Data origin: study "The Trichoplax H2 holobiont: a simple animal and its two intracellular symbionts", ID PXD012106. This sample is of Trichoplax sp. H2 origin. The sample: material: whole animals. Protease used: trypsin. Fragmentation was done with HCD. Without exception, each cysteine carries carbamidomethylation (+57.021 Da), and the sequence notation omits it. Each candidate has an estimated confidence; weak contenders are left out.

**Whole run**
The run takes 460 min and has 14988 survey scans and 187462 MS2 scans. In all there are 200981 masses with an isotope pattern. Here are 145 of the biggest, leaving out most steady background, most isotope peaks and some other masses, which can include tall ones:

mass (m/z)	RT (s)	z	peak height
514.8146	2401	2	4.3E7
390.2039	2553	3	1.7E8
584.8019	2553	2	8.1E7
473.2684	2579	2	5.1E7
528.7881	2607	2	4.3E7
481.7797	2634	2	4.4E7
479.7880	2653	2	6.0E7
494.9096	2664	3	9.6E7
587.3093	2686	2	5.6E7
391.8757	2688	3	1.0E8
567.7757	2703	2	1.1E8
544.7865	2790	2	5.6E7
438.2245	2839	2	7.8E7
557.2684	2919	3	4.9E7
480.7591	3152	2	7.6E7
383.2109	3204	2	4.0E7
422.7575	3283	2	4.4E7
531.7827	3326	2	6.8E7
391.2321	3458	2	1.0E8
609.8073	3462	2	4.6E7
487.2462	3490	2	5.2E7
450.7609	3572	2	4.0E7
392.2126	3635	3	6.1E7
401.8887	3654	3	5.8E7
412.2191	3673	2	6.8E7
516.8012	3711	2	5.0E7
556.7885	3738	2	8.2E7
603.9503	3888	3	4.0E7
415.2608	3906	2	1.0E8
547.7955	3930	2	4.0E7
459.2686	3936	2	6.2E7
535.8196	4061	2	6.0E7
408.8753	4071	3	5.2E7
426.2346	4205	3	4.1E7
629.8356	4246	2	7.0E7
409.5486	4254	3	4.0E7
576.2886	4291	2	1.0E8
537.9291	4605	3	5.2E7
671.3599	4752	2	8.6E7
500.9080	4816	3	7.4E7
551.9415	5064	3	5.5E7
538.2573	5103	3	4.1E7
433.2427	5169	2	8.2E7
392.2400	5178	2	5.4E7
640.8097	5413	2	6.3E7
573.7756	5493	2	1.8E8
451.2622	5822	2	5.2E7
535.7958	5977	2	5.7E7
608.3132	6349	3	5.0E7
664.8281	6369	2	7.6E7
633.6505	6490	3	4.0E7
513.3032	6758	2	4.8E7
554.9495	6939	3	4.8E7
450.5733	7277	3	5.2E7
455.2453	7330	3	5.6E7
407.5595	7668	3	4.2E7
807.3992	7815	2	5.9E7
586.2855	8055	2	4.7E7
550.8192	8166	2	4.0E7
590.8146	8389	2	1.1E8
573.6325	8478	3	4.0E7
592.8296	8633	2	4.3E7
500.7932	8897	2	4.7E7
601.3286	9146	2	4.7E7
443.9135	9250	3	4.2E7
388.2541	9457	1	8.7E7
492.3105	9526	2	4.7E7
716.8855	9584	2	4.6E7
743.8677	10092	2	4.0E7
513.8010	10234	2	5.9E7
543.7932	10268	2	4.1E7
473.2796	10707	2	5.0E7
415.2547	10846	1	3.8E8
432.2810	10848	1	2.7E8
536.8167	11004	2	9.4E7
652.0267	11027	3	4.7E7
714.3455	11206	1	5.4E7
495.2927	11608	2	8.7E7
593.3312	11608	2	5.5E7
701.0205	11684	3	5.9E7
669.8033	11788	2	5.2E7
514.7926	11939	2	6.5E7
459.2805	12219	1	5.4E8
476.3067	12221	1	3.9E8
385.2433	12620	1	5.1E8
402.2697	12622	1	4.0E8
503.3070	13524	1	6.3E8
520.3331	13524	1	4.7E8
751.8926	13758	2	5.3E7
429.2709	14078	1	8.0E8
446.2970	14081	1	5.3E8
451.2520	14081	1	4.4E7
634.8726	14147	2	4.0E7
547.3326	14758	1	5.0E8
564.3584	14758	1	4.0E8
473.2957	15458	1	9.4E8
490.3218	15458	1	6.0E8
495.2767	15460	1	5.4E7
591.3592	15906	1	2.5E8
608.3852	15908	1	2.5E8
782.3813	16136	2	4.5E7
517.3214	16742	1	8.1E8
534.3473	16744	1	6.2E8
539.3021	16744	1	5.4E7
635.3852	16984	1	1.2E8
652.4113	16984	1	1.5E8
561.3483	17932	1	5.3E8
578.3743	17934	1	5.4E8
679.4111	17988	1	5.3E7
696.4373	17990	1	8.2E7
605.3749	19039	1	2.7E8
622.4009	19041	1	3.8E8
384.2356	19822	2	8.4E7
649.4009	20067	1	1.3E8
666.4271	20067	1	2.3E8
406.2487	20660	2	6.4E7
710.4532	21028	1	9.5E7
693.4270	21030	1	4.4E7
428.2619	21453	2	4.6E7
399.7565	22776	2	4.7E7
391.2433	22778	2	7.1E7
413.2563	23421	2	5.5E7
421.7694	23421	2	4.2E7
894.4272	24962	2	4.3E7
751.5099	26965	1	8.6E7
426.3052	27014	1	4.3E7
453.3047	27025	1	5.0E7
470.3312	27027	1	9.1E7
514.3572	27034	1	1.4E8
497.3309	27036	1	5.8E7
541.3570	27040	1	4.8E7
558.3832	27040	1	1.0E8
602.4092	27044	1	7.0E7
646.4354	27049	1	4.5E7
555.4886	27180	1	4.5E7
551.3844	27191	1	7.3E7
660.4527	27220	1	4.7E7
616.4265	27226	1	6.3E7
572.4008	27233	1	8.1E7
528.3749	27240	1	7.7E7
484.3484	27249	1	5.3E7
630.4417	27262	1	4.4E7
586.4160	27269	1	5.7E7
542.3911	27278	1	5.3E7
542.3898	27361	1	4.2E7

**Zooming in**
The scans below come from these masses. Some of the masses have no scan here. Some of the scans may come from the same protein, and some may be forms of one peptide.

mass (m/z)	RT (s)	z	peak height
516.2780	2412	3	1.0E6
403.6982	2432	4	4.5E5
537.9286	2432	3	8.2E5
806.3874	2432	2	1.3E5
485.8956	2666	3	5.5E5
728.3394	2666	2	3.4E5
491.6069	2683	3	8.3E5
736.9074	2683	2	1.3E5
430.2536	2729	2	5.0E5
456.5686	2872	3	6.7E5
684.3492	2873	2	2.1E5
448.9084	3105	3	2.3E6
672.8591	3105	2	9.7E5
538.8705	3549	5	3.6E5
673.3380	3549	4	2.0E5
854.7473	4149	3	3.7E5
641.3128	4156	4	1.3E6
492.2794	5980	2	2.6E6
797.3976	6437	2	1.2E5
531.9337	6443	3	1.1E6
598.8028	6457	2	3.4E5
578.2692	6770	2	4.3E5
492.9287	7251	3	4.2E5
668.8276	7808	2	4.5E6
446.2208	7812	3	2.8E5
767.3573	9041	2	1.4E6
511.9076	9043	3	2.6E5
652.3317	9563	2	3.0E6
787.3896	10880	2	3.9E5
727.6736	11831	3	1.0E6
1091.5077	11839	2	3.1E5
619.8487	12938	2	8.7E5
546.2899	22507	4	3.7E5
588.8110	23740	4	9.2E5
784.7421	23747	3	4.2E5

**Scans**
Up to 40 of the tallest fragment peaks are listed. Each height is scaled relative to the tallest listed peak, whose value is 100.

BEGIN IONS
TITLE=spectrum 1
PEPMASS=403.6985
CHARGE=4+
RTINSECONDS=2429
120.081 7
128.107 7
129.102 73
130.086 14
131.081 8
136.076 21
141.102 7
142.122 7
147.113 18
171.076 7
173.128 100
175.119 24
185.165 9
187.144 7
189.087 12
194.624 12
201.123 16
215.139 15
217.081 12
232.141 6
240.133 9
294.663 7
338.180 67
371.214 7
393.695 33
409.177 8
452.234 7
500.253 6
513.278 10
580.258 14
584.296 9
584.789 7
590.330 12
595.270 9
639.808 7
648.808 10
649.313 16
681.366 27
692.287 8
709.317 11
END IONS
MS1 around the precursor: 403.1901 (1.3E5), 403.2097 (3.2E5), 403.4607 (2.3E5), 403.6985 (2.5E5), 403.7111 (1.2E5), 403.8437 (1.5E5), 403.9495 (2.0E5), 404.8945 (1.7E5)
Proposed sequence: KTYSDNVESAEGRR
Match probability: 90%
Protein: 26S proteasome regulatory subunit RPN3 (TRIADDRAFT_53909, B3RMD4, Trichoplax adhaerens)
Identified fragments:
338.18	y6 2+
393.70	y7-H2O 2+
175.12	y1
136.08	imm(Y)
130.09	y3 3+
194.62	y3 2+
709.32	b6
595.27	b5
692.29	b6-NH3
452.23	y8 2+
371.21	y3-NH3
294.66	y5 2+
500.25	y4-NH3

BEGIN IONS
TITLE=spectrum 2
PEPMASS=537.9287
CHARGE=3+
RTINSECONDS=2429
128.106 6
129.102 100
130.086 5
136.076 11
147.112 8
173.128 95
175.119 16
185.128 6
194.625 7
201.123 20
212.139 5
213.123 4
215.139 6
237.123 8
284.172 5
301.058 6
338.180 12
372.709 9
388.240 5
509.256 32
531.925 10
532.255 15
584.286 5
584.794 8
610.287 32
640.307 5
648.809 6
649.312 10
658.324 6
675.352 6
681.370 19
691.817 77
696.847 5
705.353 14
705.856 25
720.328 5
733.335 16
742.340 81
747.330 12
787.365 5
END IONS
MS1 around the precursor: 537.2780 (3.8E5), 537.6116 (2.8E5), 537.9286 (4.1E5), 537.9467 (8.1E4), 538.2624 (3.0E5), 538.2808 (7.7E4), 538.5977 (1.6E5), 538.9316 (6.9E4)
Same neutral mass as scan 1, in a different charge state and at about the same time. Shared peaks include that scan's y1, y3 2+ and y6 2+.
Proposed sequence: KTYSDNVESAEGRR
Match probability: 99%
Protein: 26S proteasome regulatory subunit RPN3 (TRIADDRAFT_53909, B3RMD4, Trichoplax adhaerens)
Identified fragments:
742.34	y13 2+
691.82	y12 2+
509.26	y9 2+
610.29	y11 2+
733.34	y13-H2O 2+
175.12	y1
532.26	precursor-NH3 3+
338.18	y6 2+
136.08	imm(Y)
531.93	precursor-H2O 3+
194.63	y3 2+
675.35	y6
658.32	y6-NH3
388.24	y3
212.14	b2-H2O
787.37	y7-NH3
213.12	b2-NH3

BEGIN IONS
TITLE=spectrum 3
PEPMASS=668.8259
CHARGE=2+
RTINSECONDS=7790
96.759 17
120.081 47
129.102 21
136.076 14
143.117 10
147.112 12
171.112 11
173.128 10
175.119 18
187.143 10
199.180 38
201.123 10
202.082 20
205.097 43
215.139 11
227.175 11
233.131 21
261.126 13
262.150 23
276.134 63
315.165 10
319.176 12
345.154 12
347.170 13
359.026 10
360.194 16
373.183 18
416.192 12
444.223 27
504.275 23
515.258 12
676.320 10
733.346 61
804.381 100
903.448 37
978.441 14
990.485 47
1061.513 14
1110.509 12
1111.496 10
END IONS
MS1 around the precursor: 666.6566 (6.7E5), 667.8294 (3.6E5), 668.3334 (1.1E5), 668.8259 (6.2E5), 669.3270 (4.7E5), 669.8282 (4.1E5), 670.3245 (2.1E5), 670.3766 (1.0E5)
Proposed sequence: FGAASVAGGDLESR
Match probability: 99%
Protein: SAP domain-containing protein (TRIADDRAFT_54088, B3RR28, Trichoplax adhaerens)
Identified fragments:
804.38	y8
276.13	b3
733.35	y7
990.49	y10
120.08	imm(F)
205.10	b2
903.45	y9
262.15	y2
504.28	y4
175.12	y1
373.18	y3-H2O
1061.51	y11
347.17	b4
416.19	b5-H2O
319.18	a4
515.26	b6-H2O
171.11	int VA
676.32	y6
143.12	int VA-CO
315.17	int SVAG

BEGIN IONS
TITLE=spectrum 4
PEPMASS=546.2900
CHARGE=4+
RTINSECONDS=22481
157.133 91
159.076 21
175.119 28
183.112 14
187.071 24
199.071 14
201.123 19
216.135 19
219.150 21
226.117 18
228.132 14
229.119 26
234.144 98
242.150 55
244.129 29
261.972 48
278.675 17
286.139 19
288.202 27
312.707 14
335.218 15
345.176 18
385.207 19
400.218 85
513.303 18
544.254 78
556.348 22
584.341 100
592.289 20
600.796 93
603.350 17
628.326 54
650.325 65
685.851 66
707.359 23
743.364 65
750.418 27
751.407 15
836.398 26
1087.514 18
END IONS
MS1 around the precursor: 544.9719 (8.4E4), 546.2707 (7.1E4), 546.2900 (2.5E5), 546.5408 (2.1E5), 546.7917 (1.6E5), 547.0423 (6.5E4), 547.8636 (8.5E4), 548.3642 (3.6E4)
Proposed sequence: AIKDGVIDAVINHESGTVESK
Match probability: 90%
Protein: 26S proteasome regulatory subunit RPN3 (TRIADDRAFT_53909, B3RMD4, Trichoplax adhaerens)
Identified fragments:
584.34	b6
234.14	y2
600.80	y11 2+
157.13	a2
400.22	int KDGV
544.25	y10 2+
685.85	y13 2+
650.33	y12 2+
743.36	y14 2+
244.13	int KD
229.12	int ID
836.40	y8
187.07	int DA
707.36	y7
556.35	a6
159.08	int GT
592.29	y11-NH3 2+
201.12	int TV
286.14	int DAV
385.21	int DGVI
216.14	y2-H2O
1087.51	y10
345.18	y3-H2O
183.11	int TV-H2O

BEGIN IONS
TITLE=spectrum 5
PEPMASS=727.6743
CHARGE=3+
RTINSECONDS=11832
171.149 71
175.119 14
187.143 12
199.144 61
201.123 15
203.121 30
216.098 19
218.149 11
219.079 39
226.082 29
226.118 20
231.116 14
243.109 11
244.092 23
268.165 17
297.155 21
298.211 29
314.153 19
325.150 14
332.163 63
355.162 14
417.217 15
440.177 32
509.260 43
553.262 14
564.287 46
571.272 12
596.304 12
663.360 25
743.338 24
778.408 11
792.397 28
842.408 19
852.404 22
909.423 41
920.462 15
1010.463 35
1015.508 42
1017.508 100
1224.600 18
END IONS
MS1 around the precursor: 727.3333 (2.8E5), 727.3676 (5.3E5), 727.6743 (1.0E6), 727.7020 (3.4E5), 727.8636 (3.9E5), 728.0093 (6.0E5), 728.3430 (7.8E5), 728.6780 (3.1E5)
Proposed sequence: ENVDIYSTNQPQEVFNQR
Match probability: 90%
Protein: 26S proteasome regulatory subunit RPN3 (TRIADDRAFT_53909, B3RMD4, Trichoplax adhaerens)
Identified fragments:
1017.51	y8
564.29	y4
509.26	y8 2+
440.18	b4-H2O
226.08	b2-H2O
792.40	y6
663.36	y5
244.09	b2
216.10	a2
417.22	y3
920.46	y7
553.26	b5-H2O
325.15	b3-H2O
355.16	int PQE
175.12	y1
571.27	b5
Looks chimeric with: VVVVGNPANTNCLVM(+15.99)SQYAK (3+), giving b2 199.14, y2 218.15, b3 298.21, y5 596.30, y6 743.34, y7 842.41

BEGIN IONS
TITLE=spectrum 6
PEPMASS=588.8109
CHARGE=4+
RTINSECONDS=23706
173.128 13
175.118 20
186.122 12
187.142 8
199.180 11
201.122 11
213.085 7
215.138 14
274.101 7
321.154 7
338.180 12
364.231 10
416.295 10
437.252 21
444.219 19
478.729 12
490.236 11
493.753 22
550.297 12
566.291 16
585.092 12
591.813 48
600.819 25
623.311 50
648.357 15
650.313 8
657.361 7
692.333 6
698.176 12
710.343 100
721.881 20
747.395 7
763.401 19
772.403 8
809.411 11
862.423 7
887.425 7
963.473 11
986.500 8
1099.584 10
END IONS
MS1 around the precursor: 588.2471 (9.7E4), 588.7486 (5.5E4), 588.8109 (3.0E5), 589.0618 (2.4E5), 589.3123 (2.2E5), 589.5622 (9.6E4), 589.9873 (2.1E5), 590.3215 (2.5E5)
Proposed sequence: ILHEAEGHVITLETVSGEVYR
Match probability: 99%
Protein: Small nuclear ribonucleoprotein Sm D3 (TRIADDRAFT_8416, B3RYX6, Trichoplax adhaerens)
Identified fragments:
710.34	y6
623.31	y5
591.81	b11-H2O 2+
600.82	b11 2+
493.75	b9 2+
437.25	y3
175.12	y1
721.88	b13 2+
763.40	b14-H2O 2+
444.22	b8 2+
566.29	y4
648.36	b12-H2O 2+
215.14	int IT
173.13	int TV-CO
338.18	y2
550.30	b10 2+
201.12	int TV
809.41	y7
199.18	a2
1099.58	b10
364.23	b3
986.50	b9
772.40	b14 2+
187.14	int IT-CO
321.15	y2-NH3
887.43	b8
274.10	int SGE
657.36	b12 2+
692.33	y6-H2O

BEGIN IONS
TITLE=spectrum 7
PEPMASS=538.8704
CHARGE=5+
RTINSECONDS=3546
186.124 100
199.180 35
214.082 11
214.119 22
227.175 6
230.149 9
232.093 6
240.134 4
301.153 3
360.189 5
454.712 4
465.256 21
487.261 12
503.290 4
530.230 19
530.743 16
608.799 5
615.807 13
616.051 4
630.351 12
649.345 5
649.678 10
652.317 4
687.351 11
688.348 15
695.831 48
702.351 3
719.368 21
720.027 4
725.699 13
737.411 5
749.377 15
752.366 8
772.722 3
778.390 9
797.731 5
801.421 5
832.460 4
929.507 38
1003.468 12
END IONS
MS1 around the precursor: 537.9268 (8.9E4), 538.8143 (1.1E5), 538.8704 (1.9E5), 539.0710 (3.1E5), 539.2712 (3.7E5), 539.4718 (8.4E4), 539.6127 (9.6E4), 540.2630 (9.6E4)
Proposed sequence: NVSGSADNSEEKNVTTKPISEAERK
Match probability: 99%
Protein: SAP domain-containing protein (TRIADDRAFT_54088, B3RR28, Trichoplax adhaerens)
Identified fragments:
186.12	a2
929.51	y8
214.12	b2
719.37	y6
465.26	y8 2+
749.38	y20 3+
725.70	y19 3+
630.35	y11 2+
214.08	int SGS-H2O
687.35	y18 3+
649.68	y17 3+ 13C
230.15	int TK
778.39	y21 3+
232.09	int SGS
360.19	y6 2+
649.35	y17 3+
503.29	y4
832.46	y7
702.35	y6-NH3
301.15	b3

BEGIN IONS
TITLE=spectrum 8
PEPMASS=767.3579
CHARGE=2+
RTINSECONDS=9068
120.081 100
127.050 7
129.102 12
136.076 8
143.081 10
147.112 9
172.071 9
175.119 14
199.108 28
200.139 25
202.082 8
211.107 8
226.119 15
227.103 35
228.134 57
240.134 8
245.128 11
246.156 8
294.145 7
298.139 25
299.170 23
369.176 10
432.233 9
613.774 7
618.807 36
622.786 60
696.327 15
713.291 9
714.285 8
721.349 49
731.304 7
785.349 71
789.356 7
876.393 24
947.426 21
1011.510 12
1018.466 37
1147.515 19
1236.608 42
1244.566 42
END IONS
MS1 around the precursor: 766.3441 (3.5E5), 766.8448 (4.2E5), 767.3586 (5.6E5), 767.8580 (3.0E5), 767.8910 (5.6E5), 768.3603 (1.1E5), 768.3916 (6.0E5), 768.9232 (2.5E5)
Proposed sequence: AAFPEAASNNEWAR
Match probability: 99%
Protein: 26S proteasome regulatory subunit RPN3 (TRIADDRAFT_53909, B3RMD4, Trichoplax adhaerens)
Identified fragments:
120.08	imm(F)
622.79	y11 2+
1244.57	y11
1018.47	y9
227.10	int PE
199.11	int PE-CO
298.14	int PEA
876.39	y7
947.43	y8
1147.52	y10
696.33	y12 2+
175.12	y1
245.13	int FP
369.18	int PEAA
143.08	b2
432.23	y3
246.16	y2
202.08	int SN
789.36	y6
613.77	y11-H2O 2+

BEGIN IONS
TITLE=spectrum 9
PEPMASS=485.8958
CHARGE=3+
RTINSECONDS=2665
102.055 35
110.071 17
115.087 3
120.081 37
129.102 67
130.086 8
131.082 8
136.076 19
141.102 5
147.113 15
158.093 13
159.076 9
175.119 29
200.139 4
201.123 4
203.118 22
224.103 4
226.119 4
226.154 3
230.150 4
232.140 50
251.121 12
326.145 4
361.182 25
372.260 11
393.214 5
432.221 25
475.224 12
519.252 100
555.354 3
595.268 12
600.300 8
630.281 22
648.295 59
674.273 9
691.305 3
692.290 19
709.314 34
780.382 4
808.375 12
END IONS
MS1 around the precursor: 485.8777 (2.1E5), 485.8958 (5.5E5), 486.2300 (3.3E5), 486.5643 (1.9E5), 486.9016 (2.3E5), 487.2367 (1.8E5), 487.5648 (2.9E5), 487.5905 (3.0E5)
Compared with scan 2, this peptide measures about 156.10 Da lighter. The peaks in common include scan 2's y1. Shifted by that mass: scan 2's y3 to 232.14 (y2 here), y6 to 519.25 (y5 here).
Proposed sequence: KTYSDNVESAEGR
Match probability: 99%
Protein: 26S proteasome regulatory subunit RPN3 (TRIADDRAFT_53909, B3RMD4, Trichoplax adhaerens)
Identified fragments:
519.25	y5
648.30	y6
232.14	y2
102.06	imm(E)
709.31	b6
175.12	y1
361.18	y3
432.22	y4
630.28	y6-H2O
692.29	b6-NH3
136.08	imm(Y)
158.09	y1-NH3
251.12	y5-H2O 2+
595.27	b5
808.38	b7
159.08	int SA
131.08	int SA-CO
393.21	b3
230.15	b2
691.31	b6-H2O

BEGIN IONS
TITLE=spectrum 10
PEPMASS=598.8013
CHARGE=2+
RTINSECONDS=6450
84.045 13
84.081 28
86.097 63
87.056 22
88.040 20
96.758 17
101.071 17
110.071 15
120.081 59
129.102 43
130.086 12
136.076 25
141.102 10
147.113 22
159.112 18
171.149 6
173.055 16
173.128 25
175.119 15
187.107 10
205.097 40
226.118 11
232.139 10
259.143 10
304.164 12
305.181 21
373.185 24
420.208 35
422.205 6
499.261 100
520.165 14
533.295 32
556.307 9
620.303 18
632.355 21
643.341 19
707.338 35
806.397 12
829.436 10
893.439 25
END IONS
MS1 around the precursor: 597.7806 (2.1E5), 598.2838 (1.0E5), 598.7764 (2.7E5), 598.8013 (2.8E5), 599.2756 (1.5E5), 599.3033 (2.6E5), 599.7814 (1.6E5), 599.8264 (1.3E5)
Proposed sequence: FGVSVSPTM(+15.99)QK
Match probability: 99%
Protein: SAP domain-containing protein (TRIADDRAFT_54088, B3RR28, Trichoplax adhaerens)
Identified fragments:
120.08	imm(F)
129.10	y1-H2O
205.10	b2
707.34	y6
84.08	imm(K-NH3)
893.44	y8
373.19	b4-H2O
147.11	y1
643.34	y6-CH4SO
620.30	y5
101.07	imm(Q)
84.05	imm(Q-NH3)
130.09	y1-NH3
304.16	b3
829.44	y8-CH4SO
556.31	y5-CH4SO
422.21	y3

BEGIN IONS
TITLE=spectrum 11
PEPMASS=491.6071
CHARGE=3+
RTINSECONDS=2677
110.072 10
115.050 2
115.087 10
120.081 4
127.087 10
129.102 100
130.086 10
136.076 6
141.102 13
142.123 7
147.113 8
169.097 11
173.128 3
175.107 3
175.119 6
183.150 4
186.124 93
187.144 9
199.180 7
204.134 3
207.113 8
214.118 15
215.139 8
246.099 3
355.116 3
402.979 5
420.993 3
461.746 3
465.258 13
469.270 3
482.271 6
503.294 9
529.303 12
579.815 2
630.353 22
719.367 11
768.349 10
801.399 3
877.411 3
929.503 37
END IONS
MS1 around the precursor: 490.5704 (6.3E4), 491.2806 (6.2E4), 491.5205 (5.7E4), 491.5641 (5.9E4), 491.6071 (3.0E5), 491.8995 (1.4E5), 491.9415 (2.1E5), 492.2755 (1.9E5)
Relative to scan 7, the neutral mass is about 1217.52 Da lighter. Shared peaks include that scan's b2, y4, y6, y8, y8 2+ and y11 2+.
Proposed sequence: NVTTKPISEAERK
Match probability: 99%
Protein: SAP domain-containing protein (TRIADDRAFT_54088, B3RR28, Trichoplax adhaerens)
Identified fragments:
129.10	y1-H2O
186.12	a2
929.50	y8
630.35	y11 2+
214.12	b2
465.26	y8 2+
529.30	y9 2+
719.37	y6
130.09	y1-NH3
503.29	y4
147.11	y1

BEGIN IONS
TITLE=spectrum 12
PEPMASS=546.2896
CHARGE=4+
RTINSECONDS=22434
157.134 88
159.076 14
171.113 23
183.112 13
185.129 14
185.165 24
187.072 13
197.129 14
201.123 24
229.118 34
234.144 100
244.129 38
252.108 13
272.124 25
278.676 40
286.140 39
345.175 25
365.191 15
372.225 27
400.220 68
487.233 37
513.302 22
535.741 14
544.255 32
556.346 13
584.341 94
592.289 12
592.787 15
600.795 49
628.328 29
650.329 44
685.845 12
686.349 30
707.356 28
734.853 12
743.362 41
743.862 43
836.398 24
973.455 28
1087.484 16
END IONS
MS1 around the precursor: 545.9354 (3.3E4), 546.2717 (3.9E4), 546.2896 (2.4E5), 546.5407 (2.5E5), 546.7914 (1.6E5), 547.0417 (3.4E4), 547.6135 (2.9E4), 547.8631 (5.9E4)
The same precursor as scan 4. The peaks in common include that scan's y2, y7, y8, y10 2+, y11 2+, y12 2+, y13 2+ and y14 2+.
Proposed sequence: AIKDGVIDAVINHESGTVESK
Match probability: 99%
Protein: 26S proteasome regulatory subunit RPN3 (TRIADDRAFT_53909, B3RMD4, Trichoplax adhaerens)
Identified fragments:
234.14	y2
584.34	b6
157.13	a2
400.22	int KDGV
600.80	y11 2+
650.33	y12 2+
743.86	y14 2+ 13C
743.36	y14 2+
286.14	int DAV
244.13	int KD
487.23	y9 2+
229.12	int ID
544.26	y10 2+
707.36	y7
973.46	y9
272.12	int DGV
345.18	y3-H2O
201.12	int TV
836.40	y8
171.11	int AV
592.79	y11-NH3 2+ 13C
365.19	int INH
535.74	y10-NH3 2+
159.08	int GT
185.13	b2
183.11	int TV-H2O
556.35	a6
252.11	int NH
187.07	int DA
734.85	y14-NH3 2+
592.29	y11-NH3 2+
685.85	y13 2+

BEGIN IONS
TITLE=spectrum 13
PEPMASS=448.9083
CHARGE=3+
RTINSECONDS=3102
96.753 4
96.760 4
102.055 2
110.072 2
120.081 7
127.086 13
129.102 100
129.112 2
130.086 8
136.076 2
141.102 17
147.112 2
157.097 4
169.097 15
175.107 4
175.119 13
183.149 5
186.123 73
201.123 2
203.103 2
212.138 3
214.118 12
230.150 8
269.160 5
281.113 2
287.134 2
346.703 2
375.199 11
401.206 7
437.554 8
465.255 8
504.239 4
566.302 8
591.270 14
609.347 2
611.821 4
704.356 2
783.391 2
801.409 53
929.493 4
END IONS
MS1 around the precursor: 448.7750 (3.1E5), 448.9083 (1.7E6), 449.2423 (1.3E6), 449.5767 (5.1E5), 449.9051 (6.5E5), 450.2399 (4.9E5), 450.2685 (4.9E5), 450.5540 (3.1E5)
Compared with scan 11, this peptide measures about 128.10 Da lighter. Recurring here: that scan's b2. Shifted by that mass, divided by the ion's charge: that scan's y4 to 375.20 (y3 here), y6 to 591.27 (y5 here), y8 to 801.41 (y7 here), y8 2+ to 401.21 (y7 2+ here), y9 2+ to 465.26 (y8 2+ here).
Proposed sequence: NVTTKPISEAER
Match probability: 99%
Protein: SAP domain-containing protein (TRIADDRAFT_54088, B3RR28, Trichoplax adhaerens)
Identified fragments:
186.12	a2
801.41	y7
591.27	y5
175.12	y1
214.12	b2
375.20	y3
230.15	int TK
465.26	y8 2+
566.30	y10 2+
401.21	y7 2+
504.24	y4
929.49	y8
175.11	int TT-CO
212.14	int TK-H2O
129.11	imm(R)
102.06	imm(E)
203.10	int TT
704.36	y6
783.39	y7-H2O
201.12	int VT
287.13	y2-NH3

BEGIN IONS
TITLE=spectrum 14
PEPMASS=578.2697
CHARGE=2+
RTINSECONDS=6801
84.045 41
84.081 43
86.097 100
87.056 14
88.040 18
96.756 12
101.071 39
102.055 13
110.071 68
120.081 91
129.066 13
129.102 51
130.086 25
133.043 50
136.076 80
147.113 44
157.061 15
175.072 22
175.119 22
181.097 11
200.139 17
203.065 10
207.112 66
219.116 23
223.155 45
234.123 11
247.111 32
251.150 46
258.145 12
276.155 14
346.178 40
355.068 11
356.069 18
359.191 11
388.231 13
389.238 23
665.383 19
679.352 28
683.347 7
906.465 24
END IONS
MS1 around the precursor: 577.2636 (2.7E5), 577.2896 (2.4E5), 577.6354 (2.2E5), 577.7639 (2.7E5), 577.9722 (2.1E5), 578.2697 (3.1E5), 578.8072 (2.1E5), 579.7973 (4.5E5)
Proposed sequence: DSCQYILEK
Match probability: 99%
Protein: Acyltransferase (TRIADDRAFT_63184, B3RM34, Trichoplax adhaerens)
Identified fragments:
86.10	imm(L/I)
136.08	imm(Y)
129.10	y1-H2O
133.04	imm(C(cam))
147.11	y1
84.08	imm(K-NH3)
84.05	imm(E-H2O)
101.07	imm(Q)
130.09	y1-NH3
389.24	y3
175.07	a2
665.38	y5
88.04	a1
276.16	y2
102.06	imm(E)
258.15	y2-H2O
203.07	b2

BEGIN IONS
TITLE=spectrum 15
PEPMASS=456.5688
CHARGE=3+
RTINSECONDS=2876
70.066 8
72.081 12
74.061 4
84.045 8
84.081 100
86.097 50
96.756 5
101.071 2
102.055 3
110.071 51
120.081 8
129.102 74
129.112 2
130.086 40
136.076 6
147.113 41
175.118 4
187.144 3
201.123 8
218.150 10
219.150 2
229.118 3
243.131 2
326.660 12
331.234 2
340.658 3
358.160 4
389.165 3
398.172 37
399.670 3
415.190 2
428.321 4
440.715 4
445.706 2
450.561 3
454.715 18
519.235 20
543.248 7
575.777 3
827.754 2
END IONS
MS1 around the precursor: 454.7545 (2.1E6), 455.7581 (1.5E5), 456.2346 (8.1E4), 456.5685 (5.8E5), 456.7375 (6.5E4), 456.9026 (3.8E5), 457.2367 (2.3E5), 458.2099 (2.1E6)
Proposed sequence: EREQHDLELAK
Match probability: 99%
Protein: 26S proteasome regulatory subunit RPN3 (TRIADDRAFT_53909, B3RMD4, Trichoplax adhaerens)
Identified fragments:
84.08	imm(K-NH3)
129.10	y1-H2O
110.07	imm(H)
86.10	imm(L/I)
147.11	y1
130.09	y1-NH3
398.17	b6 2+
519.24	b8 2+
454.72	b7 2+
218.15	y2
84.05	imm(E-H2O)
201.12	y2-NH3
543.25	b4
74.06	y1 2+
358.16	int DLE
389.17	b6-H2O 2+
340.66	b5 2+
229.12	int DL
575.78	b9 2+
450.56	precursor-H2O 3+
102.06	a1
331.23	y3
415.19	b3
445.71	b7-H2O 2+
101.07	imm(Q)
129.11	imm(R)

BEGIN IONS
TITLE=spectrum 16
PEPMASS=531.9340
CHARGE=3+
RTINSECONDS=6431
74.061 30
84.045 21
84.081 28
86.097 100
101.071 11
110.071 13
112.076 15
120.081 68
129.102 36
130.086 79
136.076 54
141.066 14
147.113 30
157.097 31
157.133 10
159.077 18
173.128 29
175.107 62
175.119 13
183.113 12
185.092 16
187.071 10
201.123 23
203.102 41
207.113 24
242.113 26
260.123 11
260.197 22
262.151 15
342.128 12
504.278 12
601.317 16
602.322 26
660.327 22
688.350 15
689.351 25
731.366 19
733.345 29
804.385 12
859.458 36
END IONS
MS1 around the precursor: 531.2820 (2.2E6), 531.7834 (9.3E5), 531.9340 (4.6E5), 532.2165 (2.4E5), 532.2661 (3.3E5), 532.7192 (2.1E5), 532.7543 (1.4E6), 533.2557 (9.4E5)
Compared with scan 3, this peptide measures about 257.14 Da heavier. Recurring here: scan 3's y1, y2, y4, y7 and y8.
Proposed sequence: EKFGAASVAGGDLESR
Match probability: 90%
Protein: SAP domain-containing protein (TRIADDRAFT_54088, B3RR28, Trichoplax adhaerens)
Identified fragments:
86.10	imm(L/I)
120.08	imm(F)
733.35	y7
84.08	imm(K-NH3)
84.05	imm(E-H2O)
262.15	y2
175.12	y1
804.39	y8
504.28	y4

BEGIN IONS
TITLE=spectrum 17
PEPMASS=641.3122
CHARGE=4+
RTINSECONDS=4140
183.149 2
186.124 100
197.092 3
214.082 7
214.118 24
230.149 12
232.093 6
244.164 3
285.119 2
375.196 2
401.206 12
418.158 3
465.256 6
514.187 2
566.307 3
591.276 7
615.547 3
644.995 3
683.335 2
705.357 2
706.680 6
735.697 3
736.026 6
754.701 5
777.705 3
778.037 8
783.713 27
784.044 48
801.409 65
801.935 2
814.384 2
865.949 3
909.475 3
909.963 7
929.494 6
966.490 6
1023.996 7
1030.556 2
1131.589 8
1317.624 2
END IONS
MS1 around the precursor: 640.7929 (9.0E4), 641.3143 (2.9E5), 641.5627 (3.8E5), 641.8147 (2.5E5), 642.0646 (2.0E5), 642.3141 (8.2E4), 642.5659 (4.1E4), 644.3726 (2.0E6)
Compared with scan 7, this peptide measures about 128.10 Da lighter. The peaks in common include scan 7's b2. Moved by the same mass, divided by the ion's charge: that scan's y4 to 375.20 (y3 here), y6 to 591.28 (y5 here), y8 to 801.41 (y7 here), y8 2+ to 401.21 (y7 2+ here), y11 2+ to 566.31 (y10 2+ here).
Proposed sequence: NVSGSADNSEEKNVTTKPISEAER
Match probability: 99%
Protein: SAP domain-containing protein (TRIADDRAFT_54088, B3RR28, Trichoplax adhaerens)
Identified fragments:
186.12	a2
801.41	y7
784.04	y22 3+ 13C
783.71	y22 3+
214.12	b2
401.21	y7 2+
230.15	int TK
1131.59	y10
591.28	y5
1024.00	y18 2+
214.08	int SGS-H2O
232.09	int SGS
966.49	y17 2+
465.26	y8 2+
706.68	y19 3+
736.03	y20 3+ 13C
929.49	y8
754.70	y21 3+
197.09	b2-NH3
909.48	y16 2+
566.31	y10 2+
735.70	y20 3+
865.95	y15 2+
1030.56	y9
375.20	y3

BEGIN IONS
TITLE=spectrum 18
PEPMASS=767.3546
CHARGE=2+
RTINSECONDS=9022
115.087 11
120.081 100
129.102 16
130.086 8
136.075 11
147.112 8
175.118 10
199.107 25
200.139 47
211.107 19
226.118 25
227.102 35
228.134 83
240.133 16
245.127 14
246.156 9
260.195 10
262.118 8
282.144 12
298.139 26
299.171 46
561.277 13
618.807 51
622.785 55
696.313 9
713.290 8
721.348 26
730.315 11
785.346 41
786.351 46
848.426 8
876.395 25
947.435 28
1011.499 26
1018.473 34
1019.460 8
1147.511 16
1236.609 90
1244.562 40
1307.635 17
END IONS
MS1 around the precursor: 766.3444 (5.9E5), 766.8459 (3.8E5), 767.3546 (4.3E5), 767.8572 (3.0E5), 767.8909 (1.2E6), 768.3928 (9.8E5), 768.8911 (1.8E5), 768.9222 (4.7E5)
The same precursor as scan 8. Shared peaks include that scan's y2, y7, y8, y9, y10, y11, y11 2+ and y12 2+.
Proposed sequence: AAFPEAASNNEWAR
Match probability: 99%
Protein: 26S proteasome regulatory subunit RPN3 (TRIADDRAFT_53909, B3RMD4, Trichoplax adhaerens)
Identified fragments:
120.08	imm(F)
622.79	y11 2+
1244.56	y11
1018.47	y9
947.44	y8
298.14	int PEA
876.40	y7
1147.51	y10
561.28	y4
115.09	a2
175.12	y1
696.31	y12 2+
246.16	y2

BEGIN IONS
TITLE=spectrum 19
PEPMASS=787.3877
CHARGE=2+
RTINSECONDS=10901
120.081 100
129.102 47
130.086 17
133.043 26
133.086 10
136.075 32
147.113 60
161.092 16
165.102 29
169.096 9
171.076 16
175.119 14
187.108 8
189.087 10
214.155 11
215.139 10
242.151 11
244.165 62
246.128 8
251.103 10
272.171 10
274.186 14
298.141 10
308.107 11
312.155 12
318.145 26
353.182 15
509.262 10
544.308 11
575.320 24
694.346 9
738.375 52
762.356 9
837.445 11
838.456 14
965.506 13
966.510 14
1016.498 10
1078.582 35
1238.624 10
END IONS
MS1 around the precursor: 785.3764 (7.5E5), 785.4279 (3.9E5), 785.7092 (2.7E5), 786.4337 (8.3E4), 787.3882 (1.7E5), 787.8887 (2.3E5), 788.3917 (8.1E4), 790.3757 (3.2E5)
Proposed sequence: TSFCLQVYNQSVK
Match probability: 99%
Protein: 26S proteasome regulatory subunit RPN3 (TRIADDRAFT_53909, B3RMD4, Trichoplax adhaerens)
Identified fragments:
120.08	imm(F)
147.11	y1
738.38	y6
129.10	y1-H2O
1078.58	y9
136.08	imm(Y)
318.15	b3-H2O
133.04	imm(C(cam))
575.32	y5
130.09	y1-NH3
171.08	b2-H2O
161.09	a2
966.51	y8 13C
965.51	y8
214.16	int LQ-CO
242.15	int LQ
308.11	int FC
837.45	y7
189.09	b2
1238.62	y10
169.10	int SV-H2O
187.11	int SV

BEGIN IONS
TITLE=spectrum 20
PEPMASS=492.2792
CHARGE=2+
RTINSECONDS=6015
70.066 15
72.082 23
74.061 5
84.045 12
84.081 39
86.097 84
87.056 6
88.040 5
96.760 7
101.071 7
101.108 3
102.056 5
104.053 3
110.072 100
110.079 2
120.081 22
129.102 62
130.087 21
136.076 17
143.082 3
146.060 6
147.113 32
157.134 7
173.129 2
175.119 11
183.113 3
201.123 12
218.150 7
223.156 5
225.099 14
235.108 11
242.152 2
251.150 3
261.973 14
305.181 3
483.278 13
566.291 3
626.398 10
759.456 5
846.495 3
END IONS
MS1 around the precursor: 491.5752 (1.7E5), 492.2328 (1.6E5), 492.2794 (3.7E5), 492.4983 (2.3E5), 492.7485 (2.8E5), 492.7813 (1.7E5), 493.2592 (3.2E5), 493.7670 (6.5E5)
Proposed sequence: HSLDLLSAK
Match probability: 99%
Protein: 26S proteasome regulatory subunit RPN3 (TRIADDRAFT_53909, B3RMD4, Trichoplax adhaerens)
Identified fragments:
110.07	imm(H)
86.10	imm(L/I)
129.10	y1-H2O
84.08	imm(K-NH3)
147.11	y1
130.09	y1-NH3
225.10	b2
483.28	precursor-H2O 2+
201.12	y2-NH3
218.15	y2
88.04	imm(D)
759.46	y7
305.18	y3
566.29	b5
846.50	y8
101.11	imm(K)

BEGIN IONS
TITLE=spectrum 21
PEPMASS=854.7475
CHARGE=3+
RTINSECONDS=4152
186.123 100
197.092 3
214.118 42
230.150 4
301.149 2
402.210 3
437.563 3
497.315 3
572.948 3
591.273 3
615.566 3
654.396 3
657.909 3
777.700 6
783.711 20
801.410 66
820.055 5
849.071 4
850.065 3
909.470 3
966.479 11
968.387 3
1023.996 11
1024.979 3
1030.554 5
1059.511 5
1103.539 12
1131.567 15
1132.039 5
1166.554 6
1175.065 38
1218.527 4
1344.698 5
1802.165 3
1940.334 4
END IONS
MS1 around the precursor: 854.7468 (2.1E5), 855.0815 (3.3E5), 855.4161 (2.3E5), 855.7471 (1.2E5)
Same neutral mass as scan 17, at another charge and at about the same time. Recurring here: scan 17's b2, y5, y7, y9, y16 2+, y17 2+, y18 2+ and y22 3+.
Proposed sequence: NVSGSADNSEEKNVTTKPISEAER
Match probability: 90%
Protein: SAP domain-containing protein (TRIADDRAFT_54088, B3RR28, Trichoplax adhaerens)
Identified fragments:
186.12	a2
801.41	y7
214.12	b2
1175.07	y22 2+
783.71	y22 3+
1131.57	y21 2+
966.48	y17 2+
1024.00	y18 2+
1166.55	y22-NH3 2+
1344.70	y12
1059.51	y19 2+
1030.55	y9
849.07	precursor-NH3 3+
1218.53	b12
230.15	int TK
909.47	y16 2+
591.27	y5
197.09	b2-NH3
301.15	b3

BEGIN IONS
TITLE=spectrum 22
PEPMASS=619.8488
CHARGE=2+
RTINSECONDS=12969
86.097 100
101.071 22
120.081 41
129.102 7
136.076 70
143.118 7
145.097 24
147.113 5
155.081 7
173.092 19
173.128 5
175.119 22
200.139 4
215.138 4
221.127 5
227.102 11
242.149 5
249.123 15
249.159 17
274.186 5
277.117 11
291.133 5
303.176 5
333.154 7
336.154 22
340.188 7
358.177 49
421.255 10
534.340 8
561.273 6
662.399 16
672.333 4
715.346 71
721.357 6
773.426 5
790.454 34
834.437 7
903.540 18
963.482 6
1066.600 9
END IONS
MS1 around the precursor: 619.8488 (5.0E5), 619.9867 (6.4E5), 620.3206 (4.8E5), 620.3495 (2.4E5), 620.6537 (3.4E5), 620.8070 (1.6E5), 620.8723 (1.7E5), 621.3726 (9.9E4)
Proposed sequence: TAYLQQIFVR
Match probability: 99%
Protein: Small nuclear ribonucleoprotein Sm D3 (TRIADDRAFT_8416, B3RYX6, Trichoplax adhaerens)
Identified fragments:
86.10	imm(L/I)
136.08	imm(Y)
120.08	imm(F)
790.45	y6
145.10	a2
175.12	y1
336.15	b3
101.07	imm(Q)
173.09	b2
903.54	y7
662.40	y5
421.26	y3
1066.60	y8
534.34	y4
155.08	b2-H2O
773.43	y6-NH3
274.19	y2
242.15	int LQ
Looks chimeric with: FGQPEISIGTIPGGGGSQR (3+), giving y2 303.18, b3 333.15, y6 561.27, b6 672.33, y8 715.35

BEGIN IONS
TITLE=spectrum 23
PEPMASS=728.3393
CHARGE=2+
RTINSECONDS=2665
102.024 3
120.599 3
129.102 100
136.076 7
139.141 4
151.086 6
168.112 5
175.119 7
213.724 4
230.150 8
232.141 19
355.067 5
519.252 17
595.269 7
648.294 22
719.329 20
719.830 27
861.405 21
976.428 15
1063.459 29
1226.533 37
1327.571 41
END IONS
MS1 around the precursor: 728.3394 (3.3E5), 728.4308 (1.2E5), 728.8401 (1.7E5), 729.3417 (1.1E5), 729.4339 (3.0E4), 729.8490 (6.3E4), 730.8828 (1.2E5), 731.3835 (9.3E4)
The same neutral mass as scan 9, in a different charge state and at about the same time. The peaks in common include that scan's b2, b5, y1, y2, y5 and y6.
Proposed sequence: KTYSDNVESAEGR
Match probability: 99%
Protein: 26S proteasome regulatory subunit RPN3 (TRIADDRAFT_53909, B3RMD4, Trichoplax adhaerens)
Identified fragments:
1327.57	y12
1226.53	y11
1063.46	y10
719.83	precursor-NH3 2+
648.29	y6
861.41	y8
719.33	precursor-H2O 2+
232.14	y2
519.25	y5
976.43	y9
230.15	b2
175.12	y1
595.27	b5
136.08	imm(Y)

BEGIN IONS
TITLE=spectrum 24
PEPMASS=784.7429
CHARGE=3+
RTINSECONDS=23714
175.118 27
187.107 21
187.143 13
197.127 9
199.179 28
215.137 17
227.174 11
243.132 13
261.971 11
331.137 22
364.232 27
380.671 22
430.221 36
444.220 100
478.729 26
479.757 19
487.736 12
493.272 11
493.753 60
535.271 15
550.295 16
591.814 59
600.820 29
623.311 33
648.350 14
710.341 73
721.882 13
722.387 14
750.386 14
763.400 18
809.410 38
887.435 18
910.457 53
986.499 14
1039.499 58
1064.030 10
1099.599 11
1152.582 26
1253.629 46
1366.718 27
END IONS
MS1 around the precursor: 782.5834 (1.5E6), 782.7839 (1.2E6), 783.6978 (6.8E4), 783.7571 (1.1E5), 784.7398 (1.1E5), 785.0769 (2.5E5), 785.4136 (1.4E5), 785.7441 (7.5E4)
Same neutral mass as scan 6, at another charge and at about the same time. The peaks in common include scan 6's b9 2+, b10 2+, b11 2+, b13 2+, y1, y5, y6 and y7.
Proposed sequence: ILHEAEGHVITLETVSGEVYR
Match probability: 99%
Protein: Small nuclear ribonucleoprotein Sm D3 (TRIADDRAFT_8416, B3RYX6, Trichoplax adhaerens)
Identified fragments:
444.22	b8 2+
710.34	y6
493.75	b9 2+
591.81	b11-H2O 2+
1039.50	y9
910.46	y8
1253.63	y11
809.41	y7
623.31	y5
600.82	b11 2+
199.18	a2
364.23	b3
175.12	y1
1366.72	y12
1152.58	y10
187.11	int VS
763.40	b14-H2O 2+
887.44	b8
215.14	int IT
550.30	b10 2+
648.35	b12-H2O 2+
986.50	b9
722.39	b13 2+ 13C
187.14	int IT-CO
721.88	b13 2+
243.13	int LE
227.17	b2
493.27	b4
197.13	int IT-H2O

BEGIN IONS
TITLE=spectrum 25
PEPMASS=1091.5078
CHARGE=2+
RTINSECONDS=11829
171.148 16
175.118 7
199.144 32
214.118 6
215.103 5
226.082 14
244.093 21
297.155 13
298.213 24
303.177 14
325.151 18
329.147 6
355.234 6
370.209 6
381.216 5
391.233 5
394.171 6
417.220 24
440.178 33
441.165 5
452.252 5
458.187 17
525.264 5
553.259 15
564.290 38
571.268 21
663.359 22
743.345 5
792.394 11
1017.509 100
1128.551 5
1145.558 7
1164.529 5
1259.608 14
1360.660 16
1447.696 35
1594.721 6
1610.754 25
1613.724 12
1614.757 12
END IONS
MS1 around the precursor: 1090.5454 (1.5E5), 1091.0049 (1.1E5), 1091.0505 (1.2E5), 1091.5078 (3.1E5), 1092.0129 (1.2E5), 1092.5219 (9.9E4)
Proposed sequence: ENVDIYSTNQPQEVFNQR via the M+1 peak
Match probability: 90%
Protein: 26S proteasome regulatory subunit RPN3 (TRIADDRAFT_53909, B3RMD4, Trichoplax adhaerens)
Identified fragments:
1017.51	y8
564.29	y4
1447.70	y12
440.18	b4-H2O
1610.75	y13
417.22	y3
663.36	y5
571.27	b5
244.09	b2
325.15	b3-H2O
458.19	b4
1360.66	y11
553.26	b5-H2O
303.18	y2
1259.61	y10
226.08	b2-H2O
792.39	y6
1145.56	y9
175.12	y1
329.15	int NVD
214.12	int NV
215.10	int VD
1128.55	y9-NH3
441.17	b4-NH3
1164.53	b10

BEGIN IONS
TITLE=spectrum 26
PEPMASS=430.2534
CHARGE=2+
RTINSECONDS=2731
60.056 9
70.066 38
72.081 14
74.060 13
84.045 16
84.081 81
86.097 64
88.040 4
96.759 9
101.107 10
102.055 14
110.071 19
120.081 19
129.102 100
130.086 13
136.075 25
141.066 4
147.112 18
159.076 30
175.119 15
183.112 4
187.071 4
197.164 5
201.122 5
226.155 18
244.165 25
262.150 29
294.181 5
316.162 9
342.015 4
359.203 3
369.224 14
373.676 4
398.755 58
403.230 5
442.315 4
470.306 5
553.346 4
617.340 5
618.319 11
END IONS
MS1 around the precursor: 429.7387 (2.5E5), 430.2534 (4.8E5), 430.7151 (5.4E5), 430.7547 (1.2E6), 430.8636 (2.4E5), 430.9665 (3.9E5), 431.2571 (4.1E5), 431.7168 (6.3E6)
Proposed sequence: KLQLDSR
Match probability: 30%
Alternatives: other [70%]
Protein: 26S proteasome regulatory subunit RPN3 (TRIADDRAFT_53909, B3RMD4, Trichoplax adhaerens), if the peptide is right
Identified fragments:
84.08	imm(K-NH3)
86.10	imm(L/I)
262.15	y2
84.05	imm(Q-NH3)
175.12	y1
618.32	y5
101.11	a1
88.04	imm(D)

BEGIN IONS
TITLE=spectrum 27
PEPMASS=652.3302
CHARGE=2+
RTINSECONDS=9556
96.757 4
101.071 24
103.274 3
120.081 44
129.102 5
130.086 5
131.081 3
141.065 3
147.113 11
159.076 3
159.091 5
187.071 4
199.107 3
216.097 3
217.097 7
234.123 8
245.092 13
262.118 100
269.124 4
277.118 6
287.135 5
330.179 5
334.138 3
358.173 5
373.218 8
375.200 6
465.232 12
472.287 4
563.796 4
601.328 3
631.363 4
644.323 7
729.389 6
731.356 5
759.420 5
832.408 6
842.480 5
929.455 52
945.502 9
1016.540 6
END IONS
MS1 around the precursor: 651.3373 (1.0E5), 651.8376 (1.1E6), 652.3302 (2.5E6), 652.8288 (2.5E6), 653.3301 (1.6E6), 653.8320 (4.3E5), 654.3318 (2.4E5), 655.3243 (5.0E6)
Proposed sequence: FNIPTSPEEAAK
Match probability: 99%
Protein: SAP domain-containing protein (TRIADDRAFT_54088, B3RR28, Trichoplax adhaerens)
Identified fragments:
262.12	b2
929.46	y9
120.08	imm(F)
245.09	b2-NH3
465.23	y9 2+
147.11	y1
234.12	a2
644.32	y6
832.41	y8
375.20	b3
731.36	y7
130.09	y1-NH3
358.17	b3-NH3
129.10	y1-H2O
199.11	int PT

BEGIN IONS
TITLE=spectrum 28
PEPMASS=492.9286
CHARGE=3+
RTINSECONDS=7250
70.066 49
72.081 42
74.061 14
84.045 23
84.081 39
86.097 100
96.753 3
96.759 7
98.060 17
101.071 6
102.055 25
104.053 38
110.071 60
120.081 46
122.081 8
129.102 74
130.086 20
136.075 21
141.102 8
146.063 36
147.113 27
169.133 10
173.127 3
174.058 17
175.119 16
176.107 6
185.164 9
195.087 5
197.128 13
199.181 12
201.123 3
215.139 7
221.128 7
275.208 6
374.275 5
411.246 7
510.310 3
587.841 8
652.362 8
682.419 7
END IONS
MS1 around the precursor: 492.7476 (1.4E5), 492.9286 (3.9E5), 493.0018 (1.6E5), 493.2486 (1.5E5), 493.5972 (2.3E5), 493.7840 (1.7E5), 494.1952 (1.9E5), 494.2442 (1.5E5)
Proposed sequence: (+42.01)-MESTLRVEDVKK
Match probability: 90%
Protein: SAP domain-containing protein (TRIADDRAFT_54088, B3RR28, Trichoplax adhaerens)
Identified fragments:
86.10	imm(L/I)
129.10	y1-H2O
72.08	imm(V)
84.08	imm(K-NH3)
104.05	imm(M)
146.06	a1
147.11	y1
102.06	imm(E)
84.05	imm(E-H2O)
130.09	y1-NH3
174.06	b1
74.06	y1 2+
587.84	y10 2+
652.36	y11 2+
275.21	y2
374.28	y3

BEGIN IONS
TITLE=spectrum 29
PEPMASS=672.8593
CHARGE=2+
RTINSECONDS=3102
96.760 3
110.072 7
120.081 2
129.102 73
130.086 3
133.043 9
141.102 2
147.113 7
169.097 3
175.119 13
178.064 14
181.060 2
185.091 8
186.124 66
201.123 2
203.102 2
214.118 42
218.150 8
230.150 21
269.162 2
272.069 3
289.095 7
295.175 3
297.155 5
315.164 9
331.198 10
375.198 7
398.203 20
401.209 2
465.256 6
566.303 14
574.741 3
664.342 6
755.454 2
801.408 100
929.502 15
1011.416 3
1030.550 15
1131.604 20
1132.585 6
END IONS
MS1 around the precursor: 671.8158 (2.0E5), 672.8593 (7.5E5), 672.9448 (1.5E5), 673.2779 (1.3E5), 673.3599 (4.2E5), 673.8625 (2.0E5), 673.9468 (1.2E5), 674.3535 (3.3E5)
The same neutral mass as scan 13, in a different charge state and at about the same time. Shared peaks include scan 13's b2, y1, y3, y7, y7 2+, y8, y8 2+ and y10 2+.
Proposed sequence: NVTTKPISEAER
Match probability: 99%
Protein: SAP domain-containing protein (TRIADDRAFT_54088, B3RR28, Trichoplax adhaerens)
Identified fragments:
801.41	y7
186.12	a2
214.12	b2
230.15	int TK
398.20	b4-H2O
1131.60	y10
1030.55	y9
929.50	y8
566.30	y10 2+
175.12	y1
331.20	int TTK
315.16	b3
185.09	int TT-H2O
375.20	y3
465.26	y8 2+
664.34	precursor-NH3 2+
297.16	b3-H2O
401.21	y7 2+
203.10	int TT
201.12	int VT

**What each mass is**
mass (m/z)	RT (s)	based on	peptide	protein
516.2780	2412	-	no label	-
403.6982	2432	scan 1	KTYSDNVESAEGRR	26S proteasome regulatory subunit RPN3 (B3RMD4)
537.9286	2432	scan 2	KTYSDNVESAEGRR	26S proteasome regulatory subunit RPN3 (B3RMD4)
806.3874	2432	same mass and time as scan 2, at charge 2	KTYSDNVESAEGRR	26S proteasome regulatory subunit RPN3 (B3RMD4)
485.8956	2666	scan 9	KTYSDNVESAEGR	26S proteasome regulatory subunit RPN3 (B3RMD4)
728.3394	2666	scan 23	KTYSDNVESAEGR	26S proteasome regulatory subunit RPN3 (B3RMD4)
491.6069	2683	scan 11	NVTTKPISEAERK	SAP domain-containing protein (B3RR28)
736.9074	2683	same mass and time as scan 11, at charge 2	NVTTKPISEAERK	SAP domain-containing protein (B3RR28)
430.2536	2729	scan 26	KLQLDSR (only a guess)	26S proteasome regulatory subunit RPN3 (B3RMD4), if the peptide is right
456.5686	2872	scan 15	EREQHDLELAK	26S proteasome regulatory subunit RPN3 (B3RMD4)
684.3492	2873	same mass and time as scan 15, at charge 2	EREQHDLELAK	26S proteasome regulatory subunit RPN3 (B3RMD4)
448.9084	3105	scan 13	NVTTKPISEAER	SAP domain-containing protein (B3RR28)
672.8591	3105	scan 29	NVTTKPISEAER	SAP domain-containing protein (B3RR28)
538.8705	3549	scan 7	NVSGSADNSEEKNVTTKPISEAERK	SAP domain-containing protein (B3RR28)
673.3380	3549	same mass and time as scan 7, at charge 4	NVSGSADNSEEKNVTTKPISEAERK	SAP domain-containing protein (B3RR28)
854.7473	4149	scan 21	NVSGSADNSEEKNVTTKPISEAER	SAP domain-containing protein (B3RR28)
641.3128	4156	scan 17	NVSGSADNSEEKNVTTKPISEAER	SAP domain-containing protein (B3RR28)
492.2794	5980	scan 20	HSLDLLSAK	26S proteasome regulatory subunit RPN3 (B3RMD4)
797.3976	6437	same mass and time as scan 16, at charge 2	EKFGAASVAGGDLESR	SAP domain-containing protein (B3RR28)
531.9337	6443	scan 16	EKFGAASVAGGDLESR	SAP domain-containing protein (B3RR28)
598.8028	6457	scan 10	FGVSVSPTM(+15.99)QK	SAP domain-containing protein (B3RR28)
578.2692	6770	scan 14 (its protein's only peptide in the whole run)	DSCQYILEK	Acyltransferase (B3RM34) (rests on one peptide)
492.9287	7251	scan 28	(+42.01)-MESTLRVEDVKK	SAP domain-containing protein (B3RR28)
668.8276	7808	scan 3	FGAASVAGGDLESR	SAP domain-containing protein (B3RR28)
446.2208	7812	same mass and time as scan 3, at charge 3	FGAASVAGGDLESR	SAP domain-containing protein (B3RR28)
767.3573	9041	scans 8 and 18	AAFPEAASNNEWAR	26S proteasome regulatory subunit RPN3 (B3RMD4)
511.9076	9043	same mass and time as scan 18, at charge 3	AAFPEAASNNEWAR	26S proteasome regulatory subunit RPN3 (B3RMD4)
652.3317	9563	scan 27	FNIPTSPEEAAK	SAP domain-containing protein (B3RR28)
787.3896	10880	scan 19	TSFCLQVYNQSVK	26S proteasome regulatory subunit RPN3 (B3RMD4)
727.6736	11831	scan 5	ENVDIYSTNQPQEVFNQR	26S proteasome regulatory subunit RPN3 (B3RMD4)
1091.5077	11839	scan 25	ENVDIYSTNQPQEVFNQR via the M+1 peak	26S proteasome regulatory subunit RPN3 (B3RMD4)
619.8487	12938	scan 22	TAYLQQIFVR	Small nuclear ribonucleoprotein Sm D3 (B3RYX6)
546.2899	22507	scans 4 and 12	AIKDGVIDAVINHESGTVESK	26S proteasome regulatory subunit RPN3 (B3RMD4)
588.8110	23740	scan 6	ILHEAEGHVITLETVSGEVYR	Small nuclear ribonucleoprotein Sm D3 (B3RYX6)
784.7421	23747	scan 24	ILHEAEGHVITLETVSGEVYR	Small nuclear ribonucleoprotein Sm D3 (B3RYX6)

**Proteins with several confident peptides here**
- Scans 1, 2, 4, 5, 8, 9, 12, 15, 18, 19, 20, 23 and 25: 8 peptides of 26S proteasome regulatory subunit RPN3 (TRIADDRAFT_53909, B3RMD4, Trichoplax adhaerens). These scans cover residues 166-174, 239-252, 390-441 and 448-472 of its 481 residues. Scan 26 may belong here too.
- Scans 3, 7, 10, 11, 13, 16, 17, 21, 27, 28 and 29: 9 peptides of SAP domain-containing protein (TRIADDRAFT_54088, B3RR28, Trichoplax adhaerens). These scans cover residues 1-12, 101-125, 132-143, 182-192 and 201-216 of its 227 residues.
- Scans 6, 22 and 24: 2 peptides of Small nuclear ribonucleoprotein Sm D3 (TRIADDRAFT_8416, B3RYX6, Trichoplax adhaerens). These scans cover residues 9-29 and 55-64 of its 101 residues.